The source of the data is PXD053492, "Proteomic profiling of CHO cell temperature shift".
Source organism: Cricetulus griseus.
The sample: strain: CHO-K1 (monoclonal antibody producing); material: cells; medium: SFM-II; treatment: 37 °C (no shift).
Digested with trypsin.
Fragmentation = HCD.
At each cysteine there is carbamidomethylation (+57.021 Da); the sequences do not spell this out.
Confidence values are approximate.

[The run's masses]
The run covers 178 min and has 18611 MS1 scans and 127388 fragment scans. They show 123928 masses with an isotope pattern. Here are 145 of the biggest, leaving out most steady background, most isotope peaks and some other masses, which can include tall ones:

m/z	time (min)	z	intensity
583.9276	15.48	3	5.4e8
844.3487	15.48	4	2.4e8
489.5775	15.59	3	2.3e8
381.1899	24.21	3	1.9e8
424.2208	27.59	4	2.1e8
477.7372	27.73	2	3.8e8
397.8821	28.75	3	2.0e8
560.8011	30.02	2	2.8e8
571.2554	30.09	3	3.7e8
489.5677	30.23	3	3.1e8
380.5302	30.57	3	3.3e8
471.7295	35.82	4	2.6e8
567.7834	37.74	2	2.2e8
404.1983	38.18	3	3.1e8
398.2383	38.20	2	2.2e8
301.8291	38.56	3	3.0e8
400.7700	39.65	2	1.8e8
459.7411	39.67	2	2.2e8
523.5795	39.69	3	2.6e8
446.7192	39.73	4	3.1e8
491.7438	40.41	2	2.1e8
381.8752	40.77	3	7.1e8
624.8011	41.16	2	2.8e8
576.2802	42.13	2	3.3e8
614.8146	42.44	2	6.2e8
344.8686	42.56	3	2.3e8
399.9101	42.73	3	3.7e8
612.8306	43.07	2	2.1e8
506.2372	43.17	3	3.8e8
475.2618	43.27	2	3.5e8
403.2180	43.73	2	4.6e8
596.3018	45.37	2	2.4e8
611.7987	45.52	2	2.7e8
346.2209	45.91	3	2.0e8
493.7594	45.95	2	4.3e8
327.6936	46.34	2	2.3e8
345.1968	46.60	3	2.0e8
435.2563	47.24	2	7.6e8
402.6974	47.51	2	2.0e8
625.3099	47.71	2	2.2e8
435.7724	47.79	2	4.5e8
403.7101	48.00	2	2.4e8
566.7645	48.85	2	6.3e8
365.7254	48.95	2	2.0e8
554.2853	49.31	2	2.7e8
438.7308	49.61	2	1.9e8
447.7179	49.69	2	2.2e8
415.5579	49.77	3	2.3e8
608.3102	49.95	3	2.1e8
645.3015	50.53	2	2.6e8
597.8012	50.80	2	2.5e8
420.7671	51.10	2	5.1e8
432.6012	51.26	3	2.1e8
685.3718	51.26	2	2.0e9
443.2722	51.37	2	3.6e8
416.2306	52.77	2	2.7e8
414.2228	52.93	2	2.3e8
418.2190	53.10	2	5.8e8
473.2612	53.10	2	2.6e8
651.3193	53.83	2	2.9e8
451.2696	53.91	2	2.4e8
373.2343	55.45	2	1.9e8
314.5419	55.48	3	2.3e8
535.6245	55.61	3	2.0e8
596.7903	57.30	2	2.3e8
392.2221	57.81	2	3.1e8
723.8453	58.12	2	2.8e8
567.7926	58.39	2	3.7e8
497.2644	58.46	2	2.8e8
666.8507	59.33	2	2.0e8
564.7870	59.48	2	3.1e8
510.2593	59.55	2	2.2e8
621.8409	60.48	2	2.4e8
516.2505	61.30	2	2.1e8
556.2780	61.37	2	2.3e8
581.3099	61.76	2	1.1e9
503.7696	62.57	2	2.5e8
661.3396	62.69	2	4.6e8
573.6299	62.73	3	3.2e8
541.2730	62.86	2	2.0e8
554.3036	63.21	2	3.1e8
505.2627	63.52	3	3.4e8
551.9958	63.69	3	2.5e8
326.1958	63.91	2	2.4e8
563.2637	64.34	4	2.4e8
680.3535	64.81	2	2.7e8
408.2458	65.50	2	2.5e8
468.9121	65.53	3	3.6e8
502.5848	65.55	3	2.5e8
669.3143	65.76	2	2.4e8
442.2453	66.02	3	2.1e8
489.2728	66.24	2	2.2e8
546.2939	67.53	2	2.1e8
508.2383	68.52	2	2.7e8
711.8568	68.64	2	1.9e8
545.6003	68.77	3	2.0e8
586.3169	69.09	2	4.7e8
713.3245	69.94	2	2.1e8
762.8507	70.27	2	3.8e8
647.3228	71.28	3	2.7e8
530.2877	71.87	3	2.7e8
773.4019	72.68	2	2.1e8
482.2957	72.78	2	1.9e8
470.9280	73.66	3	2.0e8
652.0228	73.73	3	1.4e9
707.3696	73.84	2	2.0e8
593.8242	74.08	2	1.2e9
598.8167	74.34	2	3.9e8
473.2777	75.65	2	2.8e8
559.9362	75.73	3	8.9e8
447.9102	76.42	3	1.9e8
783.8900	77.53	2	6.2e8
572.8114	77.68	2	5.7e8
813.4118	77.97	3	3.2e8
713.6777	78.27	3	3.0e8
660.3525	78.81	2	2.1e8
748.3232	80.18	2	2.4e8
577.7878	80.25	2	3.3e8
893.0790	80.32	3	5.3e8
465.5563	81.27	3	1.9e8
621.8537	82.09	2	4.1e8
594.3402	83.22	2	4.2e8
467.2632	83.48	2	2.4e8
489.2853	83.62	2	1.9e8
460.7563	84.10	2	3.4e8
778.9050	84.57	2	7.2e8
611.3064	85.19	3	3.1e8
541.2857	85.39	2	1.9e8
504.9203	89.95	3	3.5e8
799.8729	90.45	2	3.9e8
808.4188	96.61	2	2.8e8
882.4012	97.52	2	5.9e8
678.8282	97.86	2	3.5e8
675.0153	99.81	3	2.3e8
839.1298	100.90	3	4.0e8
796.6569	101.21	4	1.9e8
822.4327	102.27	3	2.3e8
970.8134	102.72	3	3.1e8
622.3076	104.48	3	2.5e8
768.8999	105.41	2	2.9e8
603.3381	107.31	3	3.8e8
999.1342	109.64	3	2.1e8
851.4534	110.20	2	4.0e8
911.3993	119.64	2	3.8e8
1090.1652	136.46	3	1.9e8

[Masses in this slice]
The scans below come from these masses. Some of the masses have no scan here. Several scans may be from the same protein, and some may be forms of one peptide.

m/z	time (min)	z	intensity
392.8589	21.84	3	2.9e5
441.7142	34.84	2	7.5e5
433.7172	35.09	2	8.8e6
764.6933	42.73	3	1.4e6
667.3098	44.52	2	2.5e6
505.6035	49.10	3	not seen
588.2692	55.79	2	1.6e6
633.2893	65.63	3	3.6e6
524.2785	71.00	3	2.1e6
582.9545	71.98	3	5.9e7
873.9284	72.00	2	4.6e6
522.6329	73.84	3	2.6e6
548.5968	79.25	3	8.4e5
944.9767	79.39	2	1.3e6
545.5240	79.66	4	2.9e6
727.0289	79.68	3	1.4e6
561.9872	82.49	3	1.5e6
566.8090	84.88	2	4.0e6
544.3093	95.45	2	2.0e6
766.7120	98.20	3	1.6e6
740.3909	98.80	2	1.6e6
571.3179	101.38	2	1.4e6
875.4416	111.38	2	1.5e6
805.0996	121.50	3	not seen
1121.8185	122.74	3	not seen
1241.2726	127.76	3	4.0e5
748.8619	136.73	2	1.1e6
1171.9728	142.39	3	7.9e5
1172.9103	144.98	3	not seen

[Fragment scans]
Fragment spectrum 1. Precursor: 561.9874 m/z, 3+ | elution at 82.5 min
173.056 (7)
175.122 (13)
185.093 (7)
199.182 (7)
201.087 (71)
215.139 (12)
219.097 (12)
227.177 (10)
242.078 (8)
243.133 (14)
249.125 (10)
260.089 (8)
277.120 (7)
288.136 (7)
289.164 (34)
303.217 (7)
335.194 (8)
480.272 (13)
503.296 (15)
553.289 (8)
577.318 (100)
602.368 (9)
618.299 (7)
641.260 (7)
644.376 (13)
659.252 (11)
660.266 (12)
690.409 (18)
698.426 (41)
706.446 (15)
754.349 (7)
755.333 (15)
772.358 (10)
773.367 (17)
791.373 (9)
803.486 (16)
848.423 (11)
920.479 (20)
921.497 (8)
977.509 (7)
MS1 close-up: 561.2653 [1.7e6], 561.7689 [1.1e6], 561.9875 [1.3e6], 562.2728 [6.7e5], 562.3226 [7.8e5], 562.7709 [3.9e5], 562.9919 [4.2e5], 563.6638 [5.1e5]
Likeliest peptide: SSNPPLATILIPPHAR
Estimated probability: 90%
What each peak is: y5 = 577.318, y13++ = 698.426, y5++ = 289.164, y6 = 690.409, y7 = 803.486, y1 = 175.122, y4 = 480.272

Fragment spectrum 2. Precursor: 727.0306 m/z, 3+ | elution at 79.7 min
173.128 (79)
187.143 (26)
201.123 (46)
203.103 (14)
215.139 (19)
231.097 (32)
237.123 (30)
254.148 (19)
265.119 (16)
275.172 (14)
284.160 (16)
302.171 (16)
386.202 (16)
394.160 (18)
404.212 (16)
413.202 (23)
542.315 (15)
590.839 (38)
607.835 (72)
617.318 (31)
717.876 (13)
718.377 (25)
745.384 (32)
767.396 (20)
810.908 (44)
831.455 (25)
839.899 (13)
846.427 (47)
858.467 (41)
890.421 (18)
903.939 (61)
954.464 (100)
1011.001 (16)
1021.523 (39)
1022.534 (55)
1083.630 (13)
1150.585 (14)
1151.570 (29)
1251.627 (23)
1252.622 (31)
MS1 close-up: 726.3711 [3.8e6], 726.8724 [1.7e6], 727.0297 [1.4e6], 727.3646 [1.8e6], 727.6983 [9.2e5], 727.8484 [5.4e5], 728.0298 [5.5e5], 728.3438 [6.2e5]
Likeliest peptide: GTITDASGFDPMRDAEVLRK
Estimated probability: 90%
What each peak is: y17++ = 954.464, y10++ = 607.835, y16++ = 903.939, y15++ = 846.427, y14++ = 810.908, y13++ = 767.396, b3-H2O = 254.148, y18++ = 1011.001
Further peaks fit a co-eluting peptide: SLTEYLQNVEQK/2 at m/z 726.37, with b2 = 201.123, y2 = 275.172, b3 = 302.171, y3 = 404.212, y5 = 617.318, y6 = 745.384, y7 = 858.467, y8 = 1021.523

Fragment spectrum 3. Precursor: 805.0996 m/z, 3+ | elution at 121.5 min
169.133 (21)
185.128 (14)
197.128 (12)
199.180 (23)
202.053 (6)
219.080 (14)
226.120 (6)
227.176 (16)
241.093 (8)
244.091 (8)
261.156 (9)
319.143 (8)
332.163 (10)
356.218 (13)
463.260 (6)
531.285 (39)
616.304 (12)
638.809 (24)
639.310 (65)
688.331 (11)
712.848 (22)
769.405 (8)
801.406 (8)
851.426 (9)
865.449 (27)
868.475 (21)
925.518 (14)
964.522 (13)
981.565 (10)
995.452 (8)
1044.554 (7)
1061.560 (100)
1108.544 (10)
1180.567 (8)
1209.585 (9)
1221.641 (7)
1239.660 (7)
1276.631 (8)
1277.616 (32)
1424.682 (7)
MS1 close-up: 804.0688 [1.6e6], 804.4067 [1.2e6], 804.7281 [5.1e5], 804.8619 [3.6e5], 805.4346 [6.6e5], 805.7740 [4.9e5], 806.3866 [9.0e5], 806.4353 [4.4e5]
Likeliest peptide: LIEIGENVLNGSIPVSQFEINK
Estimated probability: 90%
What each peak is: y9 = 1061.560, y9++ = 531.285, y7 = 865.449, a2 = 199.180, b8 = 868.475, int. PV-CO = 169.133, b2 = 227.176, b3 = 356.218, y8 = 964.522, int. PV = 197.128, int. PVSQFE = 688.331, b9 = 981.565, y2 = 261.156, int. EN = 244.091, b7 = 769.405, y9-NH3 = 1044.554, b12-H2O = 1221.641, b12 = 1239.660

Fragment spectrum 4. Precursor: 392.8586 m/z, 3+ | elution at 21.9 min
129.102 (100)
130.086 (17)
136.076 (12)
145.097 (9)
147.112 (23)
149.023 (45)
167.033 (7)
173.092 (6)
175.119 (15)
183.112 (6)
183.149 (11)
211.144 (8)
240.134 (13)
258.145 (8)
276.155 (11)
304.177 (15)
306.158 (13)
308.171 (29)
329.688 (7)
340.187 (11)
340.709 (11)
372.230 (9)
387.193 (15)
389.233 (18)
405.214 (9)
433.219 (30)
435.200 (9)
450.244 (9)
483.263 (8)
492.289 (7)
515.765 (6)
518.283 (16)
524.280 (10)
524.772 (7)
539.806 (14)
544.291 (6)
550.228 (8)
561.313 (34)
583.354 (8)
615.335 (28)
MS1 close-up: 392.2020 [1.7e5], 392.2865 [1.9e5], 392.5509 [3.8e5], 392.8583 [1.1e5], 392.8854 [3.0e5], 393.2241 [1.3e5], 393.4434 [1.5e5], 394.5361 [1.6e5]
Likeliest peptide: unidentified

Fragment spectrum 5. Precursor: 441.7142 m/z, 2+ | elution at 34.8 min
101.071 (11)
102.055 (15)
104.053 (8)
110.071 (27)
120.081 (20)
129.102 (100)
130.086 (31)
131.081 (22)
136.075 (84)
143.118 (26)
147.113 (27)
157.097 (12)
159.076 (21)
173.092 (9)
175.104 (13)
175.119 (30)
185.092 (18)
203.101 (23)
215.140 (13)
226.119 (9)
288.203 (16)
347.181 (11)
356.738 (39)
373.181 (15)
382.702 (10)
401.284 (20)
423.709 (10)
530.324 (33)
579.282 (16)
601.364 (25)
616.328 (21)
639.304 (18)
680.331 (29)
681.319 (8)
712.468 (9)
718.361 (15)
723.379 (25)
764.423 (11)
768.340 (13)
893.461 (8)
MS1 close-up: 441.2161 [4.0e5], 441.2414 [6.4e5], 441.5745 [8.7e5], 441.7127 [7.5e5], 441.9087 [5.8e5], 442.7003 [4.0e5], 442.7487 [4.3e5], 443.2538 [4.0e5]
Likeliest peptide: TTTGLDM(ox)K
Estimated probability: 90%
What each peak is: y1-H2O = 129.102, y1-NH3 = 130.086, y6 = 680.331, y1 = 147.113, b2 = 203.101, y6-CH4SO = 616.328, b2-H2O = 185.092, y5 = 579.282, a2 = 175.104, imm M = 104.053

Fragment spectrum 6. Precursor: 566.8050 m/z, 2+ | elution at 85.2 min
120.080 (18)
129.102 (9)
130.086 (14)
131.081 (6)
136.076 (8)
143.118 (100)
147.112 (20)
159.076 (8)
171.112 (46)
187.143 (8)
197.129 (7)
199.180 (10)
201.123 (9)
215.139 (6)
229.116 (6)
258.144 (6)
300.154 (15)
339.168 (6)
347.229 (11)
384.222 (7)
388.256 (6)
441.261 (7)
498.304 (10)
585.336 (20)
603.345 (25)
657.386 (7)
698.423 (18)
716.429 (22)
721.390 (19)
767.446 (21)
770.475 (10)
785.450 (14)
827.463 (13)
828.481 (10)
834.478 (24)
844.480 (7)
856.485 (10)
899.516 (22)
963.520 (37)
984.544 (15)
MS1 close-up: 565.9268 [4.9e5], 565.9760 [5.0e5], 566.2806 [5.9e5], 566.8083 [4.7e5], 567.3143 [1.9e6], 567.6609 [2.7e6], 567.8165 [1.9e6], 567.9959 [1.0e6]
Likeliest peptide: no reliable match
Part of the spectrum fits: IRIDSLSAQLSQLQK/3 at m/z 567.33, with y1 = 147.112, y3 = 388.256, b4 = 498.304, b5 = 585.336, y5 = 603.345, b6 = 698.423, y6 = 716.429, b7 = 785.450, b8 = 856.485, b9 = 984.544

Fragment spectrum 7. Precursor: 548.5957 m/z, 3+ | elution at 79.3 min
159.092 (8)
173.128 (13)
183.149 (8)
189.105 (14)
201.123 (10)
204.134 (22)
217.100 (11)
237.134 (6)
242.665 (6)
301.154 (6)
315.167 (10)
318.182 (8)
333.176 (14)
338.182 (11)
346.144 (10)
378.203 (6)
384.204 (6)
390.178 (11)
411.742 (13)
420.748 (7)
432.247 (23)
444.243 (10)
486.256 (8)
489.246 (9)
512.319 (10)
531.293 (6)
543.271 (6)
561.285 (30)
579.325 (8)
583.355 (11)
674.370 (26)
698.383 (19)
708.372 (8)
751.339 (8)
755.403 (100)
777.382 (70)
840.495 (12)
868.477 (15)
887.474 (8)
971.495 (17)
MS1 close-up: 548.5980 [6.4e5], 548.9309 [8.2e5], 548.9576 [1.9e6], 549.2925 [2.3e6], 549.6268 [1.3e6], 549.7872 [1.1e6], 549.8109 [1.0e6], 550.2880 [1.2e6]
Likeliest peptide: SLHLQEGQDFVHFS
Estimated probability: 90%
What each peak is: a2 = 173.128, y3 = 390.178, b3 = 338.182, b2 = 201.123, y4 = 489.246, b5 = 579.325, y6 = 751.339, b6 = 708.372

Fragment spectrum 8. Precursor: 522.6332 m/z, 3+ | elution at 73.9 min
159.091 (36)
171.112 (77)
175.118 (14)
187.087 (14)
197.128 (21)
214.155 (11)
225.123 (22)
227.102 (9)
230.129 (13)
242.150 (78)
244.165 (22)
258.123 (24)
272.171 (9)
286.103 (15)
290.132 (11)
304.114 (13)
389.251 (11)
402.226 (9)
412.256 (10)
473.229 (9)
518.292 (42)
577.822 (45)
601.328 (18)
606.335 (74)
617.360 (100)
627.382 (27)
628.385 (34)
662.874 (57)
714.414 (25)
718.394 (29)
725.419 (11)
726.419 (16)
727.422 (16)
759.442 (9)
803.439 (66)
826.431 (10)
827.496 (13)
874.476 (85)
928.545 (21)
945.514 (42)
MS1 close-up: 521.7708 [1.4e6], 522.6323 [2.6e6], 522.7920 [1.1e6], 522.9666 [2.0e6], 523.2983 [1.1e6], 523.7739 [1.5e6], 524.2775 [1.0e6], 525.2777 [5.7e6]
Likeliest peptide: LQLGPETLLKDNPK
Estimated probability: 99%
What each peak is: b2 = 242.150, y11++ = 606.335, y12++ = 662.874, y10++ = 577.822, y13-NH3++ = 718.394, y6 = 714.414, b2-NH3 = 225.123, y2 = 244.165, y8 = 928.545, y5 = 601.328, y7 = 827.496, a2 = 214.155, b4 = 412.256, y4 = 473.229
Further peaks fit a co-eluting peptide: VAAWVETLR/2 at m/z 522.79, with b2 = 171.112, y1 = 175.118, y3 = 389.251, y4 = 518.292, y5 = 617.360, y6 = 803.439, y7 = 874.476, y8 = 945.514

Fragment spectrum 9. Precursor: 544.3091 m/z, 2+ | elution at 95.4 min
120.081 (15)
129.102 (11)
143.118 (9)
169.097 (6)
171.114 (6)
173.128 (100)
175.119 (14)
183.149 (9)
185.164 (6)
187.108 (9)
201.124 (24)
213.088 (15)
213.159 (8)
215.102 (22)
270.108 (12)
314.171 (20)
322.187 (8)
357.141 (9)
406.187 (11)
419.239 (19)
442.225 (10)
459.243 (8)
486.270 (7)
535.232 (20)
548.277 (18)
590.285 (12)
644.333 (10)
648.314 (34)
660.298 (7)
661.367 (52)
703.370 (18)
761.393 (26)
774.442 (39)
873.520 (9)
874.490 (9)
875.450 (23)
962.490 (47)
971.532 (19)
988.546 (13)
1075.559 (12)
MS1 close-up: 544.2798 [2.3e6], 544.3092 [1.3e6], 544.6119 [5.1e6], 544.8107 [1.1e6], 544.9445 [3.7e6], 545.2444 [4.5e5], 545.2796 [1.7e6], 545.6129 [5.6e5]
Likeliest peptide: VDVLLEPFR
Estimated probability: 99%
What each peak is: y5 = 661.367, y6 = 774.442, b2 = 215.102, b3 = 314.171, y3 = 419.239, y4 = 548.277, imm F = 120.081, y1 = 175.119, y8 = 988.546, y5-NH3 = 644.333, y7 = 873.520, a2 = 187.108, y2 = 322.187

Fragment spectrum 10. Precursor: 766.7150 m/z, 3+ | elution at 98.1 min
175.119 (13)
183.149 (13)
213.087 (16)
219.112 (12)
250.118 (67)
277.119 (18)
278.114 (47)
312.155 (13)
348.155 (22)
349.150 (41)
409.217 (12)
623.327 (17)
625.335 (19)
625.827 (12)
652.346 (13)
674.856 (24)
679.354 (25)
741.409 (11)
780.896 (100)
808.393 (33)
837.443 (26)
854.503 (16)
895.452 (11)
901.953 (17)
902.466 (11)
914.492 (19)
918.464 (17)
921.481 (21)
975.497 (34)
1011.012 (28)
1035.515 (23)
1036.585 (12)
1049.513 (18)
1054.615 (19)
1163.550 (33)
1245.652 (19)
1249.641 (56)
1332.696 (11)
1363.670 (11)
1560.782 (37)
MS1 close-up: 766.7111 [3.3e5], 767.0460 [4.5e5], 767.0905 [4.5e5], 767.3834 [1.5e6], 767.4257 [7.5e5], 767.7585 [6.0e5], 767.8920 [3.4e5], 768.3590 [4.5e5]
Likeliest peptide: NYAFEIPDVPEKSEYLEVR
Estimated probability: 99%
What each peak is: y13++ = 780.896, a2 = 250.118, y10 = 1249.641, b2 = 278.114, b3 = 349.150, y13 = 1560.782, y16++ = 975.497, y17++ = 1011.012, y14++ = 837.443, y11++ = 674.856, int. AFE = 348.155, int. FE = 277.119, y15++ = 901.953, int. PD = 213.087, y1 = 175.119, int. PDV = 312.155, int. AF = 219.112, y7 = 895.452
Further peaks fit a co-eluting peptide: IIAKGEELLSPLNLEQAAYAR/3 at m/z 767.09, with y3 = 409.217, y6 = 679.354, b7 = 741.409, y7 = 808.393, b8 = 854.503, y8 = 921.481, y9 = 1035.515, b10 = 1054.615, y11 = 1245.652, y12 = 1332.696

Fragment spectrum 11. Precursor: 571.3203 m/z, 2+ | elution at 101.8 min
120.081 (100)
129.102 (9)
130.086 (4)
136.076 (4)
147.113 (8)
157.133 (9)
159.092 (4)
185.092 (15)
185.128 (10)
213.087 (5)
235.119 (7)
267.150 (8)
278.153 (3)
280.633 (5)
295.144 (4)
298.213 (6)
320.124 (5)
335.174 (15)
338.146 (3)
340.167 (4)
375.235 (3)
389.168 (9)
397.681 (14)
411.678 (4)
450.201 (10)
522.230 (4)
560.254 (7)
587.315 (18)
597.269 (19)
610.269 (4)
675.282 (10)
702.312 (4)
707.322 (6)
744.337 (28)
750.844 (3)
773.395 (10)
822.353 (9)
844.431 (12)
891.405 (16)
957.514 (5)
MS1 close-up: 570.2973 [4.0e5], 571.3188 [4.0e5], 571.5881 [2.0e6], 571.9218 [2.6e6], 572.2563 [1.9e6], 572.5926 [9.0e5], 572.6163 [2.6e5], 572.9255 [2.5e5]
Likeliest peptide: ALLAWPDLSR
Estimated probability: 99%
What each peak is: y5 = 587.315, y7 = 844.431, b2 = 185.128, y6 = 773.395, a2 = 157.133, b3 = 298.213, y8 = 957.514, imm W = 159.092, y3 = 375.235
Further peaks fit a co-eluting peptide: DPPHNNFFFFDGMK/3 at m/z 571.59, with y1 = 147.113, b2 = 213.087, y2 = 278.153, y3 = 335.174, y4 = 450.201, y5 = 597.269, b6 = 675.282, y6 = 744.337, b7 = 822.353, y7 = 891.405

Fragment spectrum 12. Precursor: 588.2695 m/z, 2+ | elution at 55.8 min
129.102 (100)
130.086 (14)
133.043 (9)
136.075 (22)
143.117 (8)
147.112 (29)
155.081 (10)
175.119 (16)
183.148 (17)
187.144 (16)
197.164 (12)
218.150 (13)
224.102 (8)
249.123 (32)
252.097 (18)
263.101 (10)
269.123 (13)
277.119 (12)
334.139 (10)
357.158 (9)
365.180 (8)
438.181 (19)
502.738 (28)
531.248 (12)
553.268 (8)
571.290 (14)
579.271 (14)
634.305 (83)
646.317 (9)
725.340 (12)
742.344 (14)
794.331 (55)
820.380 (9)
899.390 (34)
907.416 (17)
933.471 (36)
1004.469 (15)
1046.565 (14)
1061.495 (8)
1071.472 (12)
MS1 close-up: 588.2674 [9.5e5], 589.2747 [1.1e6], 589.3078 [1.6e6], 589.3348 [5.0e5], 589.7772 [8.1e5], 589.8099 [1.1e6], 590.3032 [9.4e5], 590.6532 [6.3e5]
Likeliest peptide: NGPLCPVCMK
Estimated probability: 99%
What each peak is: y1-H2O = 129.102, y5 = 634.305, y6 = 794.331, y1 = 147.112, y8++ = 502.738, y3 = 438.181, b3-NH3 = 252.097, y7 = 907.416, y8 = 1004.469, y1-NH3 = 130.086, precursor-H2O++ = 579.271, b3 = 269.123, y9++ = 531.248, int. GP = 155.081, imm C(cam) = 133.043, int. CPV = 357.158, b4-NH3 = 365.180, y9 = 1061.495

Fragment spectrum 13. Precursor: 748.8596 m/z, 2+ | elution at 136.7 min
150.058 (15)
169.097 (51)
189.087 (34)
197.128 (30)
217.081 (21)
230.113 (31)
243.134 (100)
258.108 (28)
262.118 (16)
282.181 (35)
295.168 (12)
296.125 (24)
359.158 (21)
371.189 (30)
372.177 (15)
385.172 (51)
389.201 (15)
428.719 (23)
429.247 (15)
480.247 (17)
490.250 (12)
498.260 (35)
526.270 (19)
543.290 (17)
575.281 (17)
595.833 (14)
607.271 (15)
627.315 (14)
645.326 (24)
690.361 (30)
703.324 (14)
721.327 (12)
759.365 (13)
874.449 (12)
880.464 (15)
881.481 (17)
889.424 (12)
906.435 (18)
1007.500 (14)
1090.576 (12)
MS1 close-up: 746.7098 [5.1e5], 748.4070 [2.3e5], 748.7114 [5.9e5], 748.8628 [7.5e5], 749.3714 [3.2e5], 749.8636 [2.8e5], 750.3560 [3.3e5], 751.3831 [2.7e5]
Likeliest peptide: DTPALFNFTTQEL
Estimated probability: 90%
What each peak is: y2-H2O = 243.134, int. PA = 169.097, b4 = 385.172, b5 = 498.260, int. PAL = 282.181, a2 = 189.087, int. TQ = 230.113, y3-H2O = 371.189, int. PALFNF = 690.361, int. QE = 258.108, b6 = 645.326, b3-H2O = 296.125, b2 = 217.081, int. TQE = 359.158, b8 = 906.435, int. PALFN = 543.290, b5-H2O = 480.247, int. FN = 262.118, y3 = 389.201, y3-NH3 = 372.177, int. PALF = 429.247, b6-H2O = 627.315, b9 = 1007.500, b7 = 759.365, y6-NH3 = 721.327, b8-NH3 = 889.424, y4 = 490.250

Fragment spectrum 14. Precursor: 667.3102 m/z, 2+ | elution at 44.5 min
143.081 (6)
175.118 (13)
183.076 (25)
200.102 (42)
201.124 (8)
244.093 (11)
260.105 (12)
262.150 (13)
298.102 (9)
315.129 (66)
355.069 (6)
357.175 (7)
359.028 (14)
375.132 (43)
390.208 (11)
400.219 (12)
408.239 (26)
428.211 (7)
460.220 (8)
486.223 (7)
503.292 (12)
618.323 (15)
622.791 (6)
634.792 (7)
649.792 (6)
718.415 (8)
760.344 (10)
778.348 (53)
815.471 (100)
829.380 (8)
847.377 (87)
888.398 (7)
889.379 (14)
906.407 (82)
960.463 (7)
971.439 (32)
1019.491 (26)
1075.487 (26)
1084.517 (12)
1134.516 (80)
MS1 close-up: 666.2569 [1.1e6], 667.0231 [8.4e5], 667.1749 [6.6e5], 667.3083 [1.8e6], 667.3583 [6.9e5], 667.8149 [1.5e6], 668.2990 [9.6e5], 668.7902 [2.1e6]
Likeliest peptide: AQDIQCDLQSR
Estimated probability: 99%
What each peak is: y7 = 906.407, y9 = 1134.516, b3 = 315.129, y6 = 778.348, b2 = 200.102, y8 = 1019.491, b2-NH3 = 183.076, y5 = 618.323, y7-NH3 = 889.379, y2 = 262.150, y1 = 175.118, y4 = 503.292, a4 = 400.219, y3 = 390.208, int. QD = 244.093, y6-H2O = 760.344, b3-NH3 = 298.102, b4 = 428.211, int. QDI = 357.175, y7-H2O = 888.398, y10-H2O++ = 622.791
Further peaks fit a co-eluting peptide: AASGTKEDPNLVPSITNKR/3 at m/z 666.69, with b2 = 143.081, y6 = 718.415, y7 = 815.471, b10 = 971.439, b11 = 1084.517

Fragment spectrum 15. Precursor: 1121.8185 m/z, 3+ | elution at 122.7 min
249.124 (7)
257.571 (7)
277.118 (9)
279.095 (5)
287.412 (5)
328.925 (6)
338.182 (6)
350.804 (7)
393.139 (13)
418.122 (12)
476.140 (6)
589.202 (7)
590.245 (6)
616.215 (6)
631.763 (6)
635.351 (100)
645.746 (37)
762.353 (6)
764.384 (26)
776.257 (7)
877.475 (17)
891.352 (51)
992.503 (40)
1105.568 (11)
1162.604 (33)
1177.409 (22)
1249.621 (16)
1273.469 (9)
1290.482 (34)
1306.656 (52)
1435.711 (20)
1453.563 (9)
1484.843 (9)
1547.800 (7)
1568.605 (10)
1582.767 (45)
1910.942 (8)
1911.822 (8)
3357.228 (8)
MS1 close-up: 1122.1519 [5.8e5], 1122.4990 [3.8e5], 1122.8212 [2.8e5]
Likeliest peptide: CPCPTCGTENIYDNVFEGSGIDLEPSLYR
Estimated probability: 99%
What each peak is: y5 = 635.351, y12 = 1306.656, y14 = 1582.767, y8 = 992.503, b11 = 1290.482, y10 = 1162.604, y6 = 764.384, b10 = 1177.409, y13 = 1435.711, y7 = 877.475, y11 = 1249.621, int. YDN = 393.139, b3 = 418.122, y9 = 1105.568, b13 = 1568.605, b12 = 1453.563, int. FE = 277.118, b11-NH3 = 1273.469, y17 = 1910.942, b6 = 776.257, int. FE-CO = 249.124, y2 = 338.182, b5 = 616.215, int. YD = 279.095

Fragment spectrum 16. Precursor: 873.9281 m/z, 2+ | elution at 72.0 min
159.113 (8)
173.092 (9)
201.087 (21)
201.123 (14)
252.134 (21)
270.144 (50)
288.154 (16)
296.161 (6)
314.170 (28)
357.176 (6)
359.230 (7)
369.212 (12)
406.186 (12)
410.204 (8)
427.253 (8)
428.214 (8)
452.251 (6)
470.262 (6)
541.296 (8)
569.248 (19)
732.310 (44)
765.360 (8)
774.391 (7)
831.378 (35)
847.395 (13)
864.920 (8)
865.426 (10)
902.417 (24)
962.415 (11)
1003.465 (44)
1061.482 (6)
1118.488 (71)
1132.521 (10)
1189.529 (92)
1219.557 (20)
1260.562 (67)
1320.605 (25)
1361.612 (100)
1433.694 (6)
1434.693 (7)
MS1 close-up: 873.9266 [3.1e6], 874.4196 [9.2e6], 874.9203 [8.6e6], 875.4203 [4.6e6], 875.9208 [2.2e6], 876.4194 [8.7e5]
Likeliest peptide: EALLTSAVDHGYDEVK
Estimated probability: 99%
What each peak is: b3 = 314.170, y12 = 1320.605, b2 = 201.087, y11 = 1219.557, y7 = 847.395, y8 = 962.415, precursor-NH3++ = 865.426, y10 = 1132.521, a2 = 173.092, precursor-H2O++ = 864.920, b4 = 427.253, y13 M+1 = 1434.693, y13 = 1433.694, b3-H2O = 296.161, y9 = 1061.482

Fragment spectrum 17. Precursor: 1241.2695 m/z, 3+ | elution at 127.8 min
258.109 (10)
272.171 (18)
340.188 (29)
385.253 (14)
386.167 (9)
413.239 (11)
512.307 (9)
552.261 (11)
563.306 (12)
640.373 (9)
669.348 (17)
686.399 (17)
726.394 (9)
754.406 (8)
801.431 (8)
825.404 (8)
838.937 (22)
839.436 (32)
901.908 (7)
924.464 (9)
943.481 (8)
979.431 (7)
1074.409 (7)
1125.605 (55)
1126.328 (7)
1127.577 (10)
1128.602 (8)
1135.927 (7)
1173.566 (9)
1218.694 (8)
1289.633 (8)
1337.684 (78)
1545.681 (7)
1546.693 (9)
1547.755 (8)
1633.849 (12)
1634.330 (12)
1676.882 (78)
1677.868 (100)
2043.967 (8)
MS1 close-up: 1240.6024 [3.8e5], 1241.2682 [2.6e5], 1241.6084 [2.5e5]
Likeliest peptide: VALEVQNSTTEDEEQEQIPELPDPNLDMGILPR via the M+2 peak
Estimated probability: 85%
What each peak is: y12 = 1337.684, y15 = 1676.882, y10 = 1125.605, y15++ M+1 = 839.436, int. IPE = 340.188, y15++ = 838.937, y2 = 272.171, y6 = 686.399, y12++ = 669.348, y3 = 385.253, y10++ = 563.306, b4 = 413.239, int. EQ = 258.109, b9-H2O = 924.464, b14 M+1 = 1546.693, b5 = 512.307, b6 = 640.373, int. QEQ = 386.167, b7 = 754.406, y7 = 801.431, b14 = 1545.681

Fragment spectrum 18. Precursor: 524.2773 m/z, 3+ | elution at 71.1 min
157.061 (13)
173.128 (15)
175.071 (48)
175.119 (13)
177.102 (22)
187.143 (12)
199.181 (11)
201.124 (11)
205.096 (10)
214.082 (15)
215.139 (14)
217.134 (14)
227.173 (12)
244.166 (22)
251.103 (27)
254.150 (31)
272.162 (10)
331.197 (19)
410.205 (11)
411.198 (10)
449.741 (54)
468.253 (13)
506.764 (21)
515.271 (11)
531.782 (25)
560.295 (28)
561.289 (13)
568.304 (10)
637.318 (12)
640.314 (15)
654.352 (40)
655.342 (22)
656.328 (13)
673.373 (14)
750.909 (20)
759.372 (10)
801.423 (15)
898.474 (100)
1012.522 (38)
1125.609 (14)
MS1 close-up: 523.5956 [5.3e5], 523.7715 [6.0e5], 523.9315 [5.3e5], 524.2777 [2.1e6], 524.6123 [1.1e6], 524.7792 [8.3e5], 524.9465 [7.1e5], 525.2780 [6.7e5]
Likeliest peptide: SSGTLLNPFSVHSPK
Estimated probability: 99%
What each peak is: y8 = 898.474, y8++ = 449.741, b2 = 175.071, y6 = 654.352, y9 = 1012.522, int. GTL-H2O = 254.150, b7-H2O = 655.342, y2 = 244.166, y9++ = 506.764, y3 = 331.197, y7 = 801.423, b3-H2O = 214.082, y10 = 1125.609, int. TL = 215.139, y4 = 468.253, b2-H2O = 157.061, b7-NH3 = 656.328, int. TL-CO = 187.143, int. GTL = 272.162, int. SVHS = 411.198

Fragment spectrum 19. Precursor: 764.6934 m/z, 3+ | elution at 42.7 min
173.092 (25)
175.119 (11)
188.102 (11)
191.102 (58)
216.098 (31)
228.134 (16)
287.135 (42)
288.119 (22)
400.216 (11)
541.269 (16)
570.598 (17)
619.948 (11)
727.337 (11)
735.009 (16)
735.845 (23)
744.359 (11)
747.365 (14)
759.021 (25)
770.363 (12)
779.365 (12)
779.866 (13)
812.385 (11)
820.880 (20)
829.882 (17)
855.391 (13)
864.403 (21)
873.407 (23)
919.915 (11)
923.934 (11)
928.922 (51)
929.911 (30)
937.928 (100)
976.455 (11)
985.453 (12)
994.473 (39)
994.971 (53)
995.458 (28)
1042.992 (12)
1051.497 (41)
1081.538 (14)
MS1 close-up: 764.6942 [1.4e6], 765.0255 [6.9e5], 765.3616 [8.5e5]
Likeliest peptide: YKDSLHSHLSSSQSTSELNTA
Estimated probability: 90%
What each peak is: b17++ = 937.928, y2 = 191.102, b18++ M+1 = 994.971, b17-H2O++ = 928.922, y3-H2O = 287.135, b19++ = 1051.497, b18++ = 994.473, int. SQ = 216.098, y2-H2O = 173.092, precursor-NH3+++ = 759.021, b16++ = 873.407, b13++ = 735.845, y3-NH3 = 288.119, b16-H2O++ = 864.403, b15-H2O++ = 820.880, b15++ = 829.882, b9++ = 541.269, int. LN = 228.134, b9 = 1081.538, b14++ M+1 = 779.866, b18-H2O++ = 985.453, b14-H2O++ = 770.363, b14++ = 779.365, b19-NH3++ = 1042.992, b6-NH3 = 727.337, int. SQ-CO = 188.102, y4-H2O = 400.216, b6 = 744.359

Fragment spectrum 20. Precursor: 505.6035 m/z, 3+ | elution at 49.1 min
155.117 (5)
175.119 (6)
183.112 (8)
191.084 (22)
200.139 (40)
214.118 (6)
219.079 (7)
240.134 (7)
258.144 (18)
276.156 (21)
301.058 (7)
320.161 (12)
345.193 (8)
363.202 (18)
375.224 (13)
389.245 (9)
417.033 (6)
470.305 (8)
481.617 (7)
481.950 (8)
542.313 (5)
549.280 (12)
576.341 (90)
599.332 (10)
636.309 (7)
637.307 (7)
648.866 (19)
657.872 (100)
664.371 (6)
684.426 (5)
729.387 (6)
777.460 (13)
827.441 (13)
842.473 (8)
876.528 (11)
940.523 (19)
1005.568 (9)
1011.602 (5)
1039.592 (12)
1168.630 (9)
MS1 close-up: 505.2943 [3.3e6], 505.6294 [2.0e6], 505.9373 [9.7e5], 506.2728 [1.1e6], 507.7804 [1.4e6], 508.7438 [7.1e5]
Likeliest peptide: SMVNLQIQKDNPK
Estimated probability: 90%
What each peak is: a2 = 191.084, y11++ = 648.866, y10++ = 599.332, y7 = 842.473, b2 = 219.079, y6 = 729.387, y9++ = 542.313

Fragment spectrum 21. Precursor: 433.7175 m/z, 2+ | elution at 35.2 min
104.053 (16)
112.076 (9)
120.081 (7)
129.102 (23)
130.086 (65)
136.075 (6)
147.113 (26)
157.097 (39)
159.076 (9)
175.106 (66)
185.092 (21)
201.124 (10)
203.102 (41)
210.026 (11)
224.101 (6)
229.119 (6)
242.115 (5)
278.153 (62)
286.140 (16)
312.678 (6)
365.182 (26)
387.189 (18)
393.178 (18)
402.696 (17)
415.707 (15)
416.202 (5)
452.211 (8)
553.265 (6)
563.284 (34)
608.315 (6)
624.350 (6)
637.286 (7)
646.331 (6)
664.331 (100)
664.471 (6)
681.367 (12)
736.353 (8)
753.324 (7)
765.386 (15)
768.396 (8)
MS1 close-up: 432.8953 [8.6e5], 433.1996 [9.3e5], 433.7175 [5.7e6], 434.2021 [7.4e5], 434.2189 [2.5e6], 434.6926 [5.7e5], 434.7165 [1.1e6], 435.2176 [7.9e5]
Relative to scan 5, the neutral mass is about 15.99 Da lighter. Shared peaks include that scan's b2 and y1. Shifted by that mass: that scan's y5 to 563.284, y6 to 664.331.
Likeliest peptide: TTTGLDMK
Estimated probability: 99%
What each peak is: y6 = 664.331, a2 = 175.106, y1-NH3 = 130.086, y2 = 278.153, b2 = 203.102, y5 = 563.284, y1 = 147.113, y1-H2O = 129.102, b2-H2O = 185.092, int. TGLD = 387.189, y3 = 393.178, b3-H2O = 286.140, imm M = 104.053, y7 = 765.386, int. LD-CO = 201.124, int. TG = 159.076, y6-H2O = 646.331, int. LD = 229.119

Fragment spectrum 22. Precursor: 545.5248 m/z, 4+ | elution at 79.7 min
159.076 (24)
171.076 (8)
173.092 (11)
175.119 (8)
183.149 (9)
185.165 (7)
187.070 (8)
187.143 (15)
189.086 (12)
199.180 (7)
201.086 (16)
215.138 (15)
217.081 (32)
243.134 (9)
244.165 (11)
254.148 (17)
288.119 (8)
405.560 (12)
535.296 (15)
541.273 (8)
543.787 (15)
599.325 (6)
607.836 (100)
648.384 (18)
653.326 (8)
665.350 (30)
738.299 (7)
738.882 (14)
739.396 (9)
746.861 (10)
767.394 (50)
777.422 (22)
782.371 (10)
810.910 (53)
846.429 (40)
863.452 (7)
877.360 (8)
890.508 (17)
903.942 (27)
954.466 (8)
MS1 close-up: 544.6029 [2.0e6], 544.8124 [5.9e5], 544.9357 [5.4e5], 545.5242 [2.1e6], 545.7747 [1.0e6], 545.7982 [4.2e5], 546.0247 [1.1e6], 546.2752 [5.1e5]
The same neutral mass as scan 2, at another charge and at about the same time. Shared peaks include that scan's y10++, y13++, y14++, y15++, y16++ and y17++.
Likeliest peptide: GTITDASGFDPMRDAEVLRK
Estimated probability: 90%
What each peak is: y10++ = 607.836, y14++ = 810.910, y13++ = 767.394, y15++ = 846.429, int. TD = 217.081, y11++ = 665.350, y16++ = 903.942, b2 = 159.076, b3-H2O = 254.148, int. TI-CO = 187.143, int. TI = 215.138, y12++ = 738.882, y10+++ = 405.560, int. TD-CO = 189.086, a3 = 244.165, precursor-NH3++++ = 541.273, y17++ = 954.466, int. DA = 187.070, int. TDA = 288.119, y10-NH3++ = 599.325
Further peaks fit a co-eluting peptide: AEIELFVNR/2 at m/z 545.80, with y1 = 175.119, b2 = 201.086, y4 = 535.296, y5 = 648.384, y6 = 777.422, y7 = 890.508

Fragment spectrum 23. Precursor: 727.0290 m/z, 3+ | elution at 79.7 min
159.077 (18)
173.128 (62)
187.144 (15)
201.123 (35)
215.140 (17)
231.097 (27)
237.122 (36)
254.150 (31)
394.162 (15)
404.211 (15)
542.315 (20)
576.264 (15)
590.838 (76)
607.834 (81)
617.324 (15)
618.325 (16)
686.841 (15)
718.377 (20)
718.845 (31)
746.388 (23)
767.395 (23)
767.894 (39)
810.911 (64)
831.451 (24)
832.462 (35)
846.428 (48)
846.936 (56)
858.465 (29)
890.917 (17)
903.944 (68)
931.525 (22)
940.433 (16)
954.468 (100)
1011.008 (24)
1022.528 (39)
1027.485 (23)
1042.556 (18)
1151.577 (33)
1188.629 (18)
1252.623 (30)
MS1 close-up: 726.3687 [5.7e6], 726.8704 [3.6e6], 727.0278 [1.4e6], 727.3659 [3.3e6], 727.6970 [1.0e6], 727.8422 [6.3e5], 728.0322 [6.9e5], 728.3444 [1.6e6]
The same precursor as scan 2 and at about the same time. Recurring here: scan 2's y10++, y13++, y14++, y15++, y16++, y17++ and y18++.
Likeliest peptide: GTITDASGFDPMRDAEVLRK
Estimated probability: 90%
What each peak is: y17++ = 954.468, y10++ = 607.834, y16++ = 903.944, y14++ = 810.911, y15++ M+1 = 846.936, y15++ = 846.428, y13++ M+1 = 767.894, b3-H2O = 254.150, y18++ = 1011.008, y13++ = 767.395, b2 = 159.077

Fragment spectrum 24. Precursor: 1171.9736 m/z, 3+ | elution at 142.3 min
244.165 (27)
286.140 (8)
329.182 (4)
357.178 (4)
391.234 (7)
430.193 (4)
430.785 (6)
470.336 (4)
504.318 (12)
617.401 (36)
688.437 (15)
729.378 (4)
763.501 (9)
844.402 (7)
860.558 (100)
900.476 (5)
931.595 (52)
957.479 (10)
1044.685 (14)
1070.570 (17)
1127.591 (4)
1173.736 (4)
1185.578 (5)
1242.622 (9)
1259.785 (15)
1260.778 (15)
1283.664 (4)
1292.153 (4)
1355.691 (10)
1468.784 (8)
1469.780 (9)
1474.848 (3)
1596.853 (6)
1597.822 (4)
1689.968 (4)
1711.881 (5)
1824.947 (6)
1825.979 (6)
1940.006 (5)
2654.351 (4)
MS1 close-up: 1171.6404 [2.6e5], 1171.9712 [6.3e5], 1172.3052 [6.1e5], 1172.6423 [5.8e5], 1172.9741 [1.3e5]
Likeliest peptide: AVDLSKDDLLGDILQDLNTDVSQIAPPPVLIPK via the M+1 peak
Estimated probability: 60%
Lower-ranked matches: AVDLSKDDLLGDILQDLN(deam)TDVSQIAPPPVLIPK (confidence 15%); AVDLSKDDLLGDILQDLNTDVSQ(deam)IAPPPVLIPK (confidence 10%)
What each peak is, taking the likeliest candidate: y8 = 860.558, y9 = 931.595, int. PPPVLI = 617.401, y2 = 244.165, b10 = 1070.570, y12 M+1 = 1260.778, y12 = 1259.785, y10 = 1044.685, int. PPPVL = 504.318, b13 = 1355.691, b9 = 957.479, b12 = 1242.622, b14 M+1 = 1469.780, y7 = 763.501, b14 = 1468.784, b3 = 286.140, int. PPPV = 391.234, b8 = 844.402, b15 = 1596.853, b17 = 1824.947, y8++ = 430.785, b16 = 1711.881, int. NTDV = 430.193, int. LQD = 357.178, b11 = 1127.591, y4 = 470.336, int. LNT = 329.182, b7 = 729.378

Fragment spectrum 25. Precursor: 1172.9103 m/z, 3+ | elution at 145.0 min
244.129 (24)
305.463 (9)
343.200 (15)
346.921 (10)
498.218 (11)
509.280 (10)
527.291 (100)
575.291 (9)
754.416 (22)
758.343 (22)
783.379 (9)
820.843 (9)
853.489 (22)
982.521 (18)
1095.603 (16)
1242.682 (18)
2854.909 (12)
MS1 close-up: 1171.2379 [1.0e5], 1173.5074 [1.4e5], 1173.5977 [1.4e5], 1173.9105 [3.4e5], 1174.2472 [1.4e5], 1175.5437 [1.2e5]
Likeliest peptide: SGVVPCGTPWGQWYQTLEEVFIEVQVPPGTR
Estimated probability: 90%
What each peak is: y5 = 527.291, b3 = 244.129, y7 = 754.416, b8 = 758.343, y8 = 853.489, y9 = 982.521, y11 = 1242.682, y10 = 1095.603, b4 = 343.200, y5-H2O = 509.280

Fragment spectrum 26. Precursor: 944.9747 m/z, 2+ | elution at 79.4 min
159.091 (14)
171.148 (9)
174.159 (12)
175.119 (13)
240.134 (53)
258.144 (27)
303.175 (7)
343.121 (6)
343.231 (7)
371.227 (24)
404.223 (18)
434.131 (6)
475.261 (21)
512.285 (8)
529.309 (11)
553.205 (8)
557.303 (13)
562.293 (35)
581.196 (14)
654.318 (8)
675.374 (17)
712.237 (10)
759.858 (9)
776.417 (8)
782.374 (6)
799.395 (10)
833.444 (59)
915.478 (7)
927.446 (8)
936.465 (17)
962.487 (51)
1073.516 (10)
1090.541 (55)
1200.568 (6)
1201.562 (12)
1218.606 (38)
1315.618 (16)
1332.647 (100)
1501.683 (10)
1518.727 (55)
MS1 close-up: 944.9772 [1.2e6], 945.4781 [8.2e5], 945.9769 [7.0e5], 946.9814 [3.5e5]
Likeliest peptide: GSLLWNQQEGTLSATQR
Estimated probability: 99%
What each peak is: y12 = 1332.647, y8 = 833.444, y13 = 1518.727, y10 = 1090.541, b3-H2O = 240.134, y9 = 962.487, y11 = 1218.606, y5 = 562.293, b3 = 258.144, b4 = 371.227, y4 = 475.261, y3 = 404.223, precursor-NH3++ = 936.465, y6 = 675.374, y12-NH3 = 1315.618, imm W = 159.091, y1 = 175.119, b5 = 557.303, y11-NH3 = 1201.562, a5 = 529.309, b7 = 799.395, y13-NH3 = 1501.683, y10-NH3 = 1073.516, y13++ = 759.858, b6-NH3 = 654.318, y7 = 776.417, a4 = 343.231, y2 = 303.175, b7-NH3 = 782.374

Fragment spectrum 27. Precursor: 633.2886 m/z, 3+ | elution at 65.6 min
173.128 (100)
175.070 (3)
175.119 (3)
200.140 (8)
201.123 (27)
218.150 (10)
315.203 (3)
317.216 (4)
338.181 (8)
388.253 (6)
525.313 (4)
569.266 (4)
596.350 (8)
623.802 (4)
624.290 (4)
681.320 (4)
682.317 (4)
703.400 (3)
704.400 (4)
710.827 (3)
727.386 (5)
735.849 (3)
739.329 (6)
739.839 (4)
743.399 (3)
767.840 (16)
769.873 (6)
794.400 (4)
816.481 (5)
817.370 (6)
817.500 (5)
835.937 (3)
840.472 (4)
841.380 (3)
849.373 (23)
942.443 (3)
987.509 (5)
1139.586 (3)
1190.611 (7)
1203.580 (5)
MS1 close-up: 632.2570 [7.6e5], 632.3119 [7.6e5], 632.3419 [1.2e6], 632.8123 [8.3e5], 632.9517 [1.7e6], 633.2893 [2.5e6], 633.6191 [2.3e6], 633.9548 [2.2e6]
Likeliest peptide: TVYGGGCSEM(ox)LMAHAVAK
Estimated probability: 99%
What each peak is: a2 = 173.128, b2 = 201.123, y16++ = 849.373, y15++ = 767.840, y2 = 218.150, y6 = 596.350, y2-H2O = 200.140, y4 = 388.253, y16-CH4SO++ = 817.370, y14++ = 739.329, y7 = 727.386, y11 = 1203.580, y9 = 987.509, y12++ = 682.317, y5 = 525.313, y3 = 317.216, y8 = 840.472, y11-CH4SO = 1139.586, y13++ = 710.827

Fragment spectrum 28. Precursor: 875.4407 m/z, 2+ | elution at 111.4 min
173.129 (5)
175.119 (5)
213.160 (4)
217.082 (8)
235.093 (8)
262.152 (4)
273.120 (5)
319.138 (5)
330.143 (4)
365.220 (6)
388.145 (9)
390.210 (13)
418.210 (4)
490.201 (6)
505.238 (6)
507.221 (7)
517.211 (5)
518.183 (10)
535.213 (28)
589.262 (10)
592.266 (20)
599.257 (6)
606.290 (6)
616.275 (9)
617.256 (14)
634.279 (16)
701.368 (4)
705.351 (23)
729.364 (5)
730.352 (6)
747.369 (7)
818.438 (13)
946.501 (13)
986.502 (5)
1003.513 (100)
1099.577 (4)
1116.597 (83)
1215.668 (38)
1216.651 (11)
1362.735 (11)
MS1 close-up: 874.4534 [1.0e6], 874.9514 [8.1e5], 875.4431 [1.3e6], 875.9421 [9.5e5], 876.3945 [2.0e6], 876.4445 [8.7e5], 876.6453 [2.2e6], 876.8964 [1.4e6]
Likeliest peptide: DTGNFVIGQILSDQSR
Estimated probability: 99%
What each peak is: y9 = 1003.513, y10 = 1116.597, y11 = 1215.668, b5 = 535.213, y6 = 705.351, y5 = 592.266, b6 = 634.279, b6-NH3 = 617.256, y7 = 818.438, y8 = 946.501, y3 = 390.210, y12 = 1362.735, b5-NH3 = 518.183, b4 = 388.145, b6-H2O = 616.275, b2 = 217.082, a5 = 507.221, b7 = 747.369, b7-NH3 = 730.352, a6 = 606.290, y4 = 505.238, b5-H2O = 517.211, int. TGN = 273.120, y9-NH3 = 986.502, int. GNF = 319.138, b7-H2O = 729.364, y1 = 175.119, y10-NH3 = 1099.577, int. VI = 213.160, int. GNFV = 418.210, y2 = 262.152

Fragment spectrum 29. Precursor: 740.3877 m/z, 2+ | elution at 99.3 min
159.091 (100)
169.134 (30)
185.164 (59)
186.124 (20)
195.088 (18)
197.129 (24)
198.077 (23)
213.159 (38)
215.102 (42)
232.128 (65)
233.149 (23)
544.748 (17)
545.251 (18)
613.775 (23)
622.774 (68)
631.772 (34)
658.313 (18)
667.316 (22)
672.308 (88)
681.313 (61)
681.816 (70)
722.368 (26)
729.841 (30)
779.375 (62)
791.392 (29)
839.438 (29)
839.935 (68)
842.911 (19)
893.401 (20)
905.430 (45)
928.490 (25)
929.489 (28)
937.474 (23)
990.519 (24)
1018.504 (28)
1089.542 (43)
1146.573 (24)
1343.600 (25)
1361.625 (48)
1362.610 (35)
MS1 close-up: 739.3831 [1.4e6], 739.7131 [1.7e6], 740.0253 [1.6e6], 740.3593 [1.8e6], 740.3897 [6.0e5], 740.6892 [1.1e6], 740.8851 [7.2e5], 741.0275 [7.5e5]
Likeliest peptide: FRQDLMNIAGTTL
Estimated probability: 85%
What each peak is: b7 = 905.430, b9 = 1089.542, b6 = 791.392, b8 = 1018.504, a8 = 990.519, b10 = 1146.573, y2 = 233.149

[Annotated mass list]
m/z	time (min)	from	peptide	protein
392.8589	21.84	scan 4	no label	-
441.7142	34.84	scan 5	TTTGLDM(ox)K	Cct2
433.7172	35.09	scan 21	TTTGLDMK	Cct2
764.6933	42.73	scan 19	YKDSLHSHLSSSQSTSELNTA	Cdk6
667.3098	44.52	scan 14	AQDIQCDLQSR	Nudcd2
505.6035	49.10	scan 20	SMVNLQIQKDNPK	Cisd1
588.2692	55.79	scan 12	NGPLCPVCMK	DNA polymerase (A0A061HZJ2)
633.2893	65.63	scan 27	TVYGGGCSEM(ox)LMAHAVAK	Cct2
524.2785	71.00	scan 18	SSGTLLNPFSVHSPK	DNA polymerase (A0A061HZJ2)
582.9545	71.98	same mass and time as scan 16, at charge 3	EALLTSAVDHGYDEVK	Cct2
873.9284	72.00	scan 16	EALLTSAVDHGYDEVK	Cct2
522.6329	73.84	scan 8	LQLGPETLLKDNPK	Alpha-methylacyl-CoA racemase (A0A3L7I507)
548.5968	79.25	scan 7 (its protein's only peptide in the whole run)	SLHLQEGQDFVHFS	B3gntl1 (rests on one peptide)
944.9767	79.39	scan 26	GSLLWNQQEGTLSATQR	ER membrane protein complex subunit 10 (A0A8C2LY30)
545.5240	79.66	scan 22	GTITDASGFDPMRDAEVLRK	Anxa11
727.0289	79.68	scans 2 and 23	GTITDASGFDPMRDAEVLRK	Anxa11
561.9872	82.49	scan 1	SSNPPLATILIPPHAR	Gsk3b
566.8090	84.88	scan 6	no label	-
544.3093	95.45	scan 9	VDVLLEPFR	Alpha-methylacyl-CoA racemase (A0A3L7I507)
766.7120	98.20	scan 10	NYAFEIPDVPEKSEYLEVR	DNA polymerase (A0A061HZJ2)
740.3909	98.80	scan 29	FRQDLMNIAGTTL	Cct2
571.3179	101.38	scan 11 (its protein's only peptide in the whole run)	ALLAWPDLSR	DUF4939 domain-containing protein (A0A061HUN2) (rests on one peptide)
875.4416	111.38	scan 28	DTGNFVIGQILSDQSR	DNA polymerase (A0A061HZJ2)
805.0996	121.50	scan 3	LIEIGENVLNGSIPVSQFEINK	DNA polymerase (A0A061HZJ2)
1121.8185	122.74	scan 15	CPCPTCGTENIYDNVFEGSGIDLEPSLYR	DNA polymerase (A0A061HZJ2)
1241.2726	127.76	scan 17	VALEVQNSTTEDEEQEQIPELPDPNLDMGILPR via the M+2 peak	DNA polymerase (A0A061HZJ2)
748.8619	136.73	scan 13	DTPALFNFTTQEL	Gsk3b
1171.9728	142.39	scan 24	AVDLSKDDLLGDILQDLNTDVSQIAPPPVLIPK via the M+1 peak (modification uncertain)	DNA polymerase (A0A061HZJ2)
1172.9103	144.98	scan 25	SGVVPCGTPWGQWYQTLEEVFIEVQVPPGTR	Nudcd2

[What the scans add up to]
- Scans 1 and 13: 2 peptides of Glycogen synthase kinase-3 beta (Gsk3b, A0A9J7K7C7). These scans cover residues 368-396 of its 449 residues.
- Scans 3, 10, 12, 15, 17, 18, 24 and 28: 8 peptides of DNA polymerase (H671_xg20590, A0A061HZJ2). These scans cover residues 202-234, 238-252, 490-508, 934-966, 1143-1158, 1169-1190, 1334-1362 and 1420-1429 of its 1514 residues.
- Scans 5, 16, 21, 27 and 29: 4 peptides of T-complex protein 1 subunit beta (Cct2, G3HZ42). These scans cover residues 139-167, 406-423 and 474-481 of its 535 residues.
- Scans 8 and 9: 2 peptides of Alpha-methylacyl-CoA racemase (LOC100758278, A0A3L7I507). These scans cover residues 73-81 and 88-101 of its 382 residues.
- Scans 14 and 25: 2 peptides of NudC domain-containing protein 2 (Nudcd2, A0A061HZY1). These scans cover residues 9-50 of its 157 residues.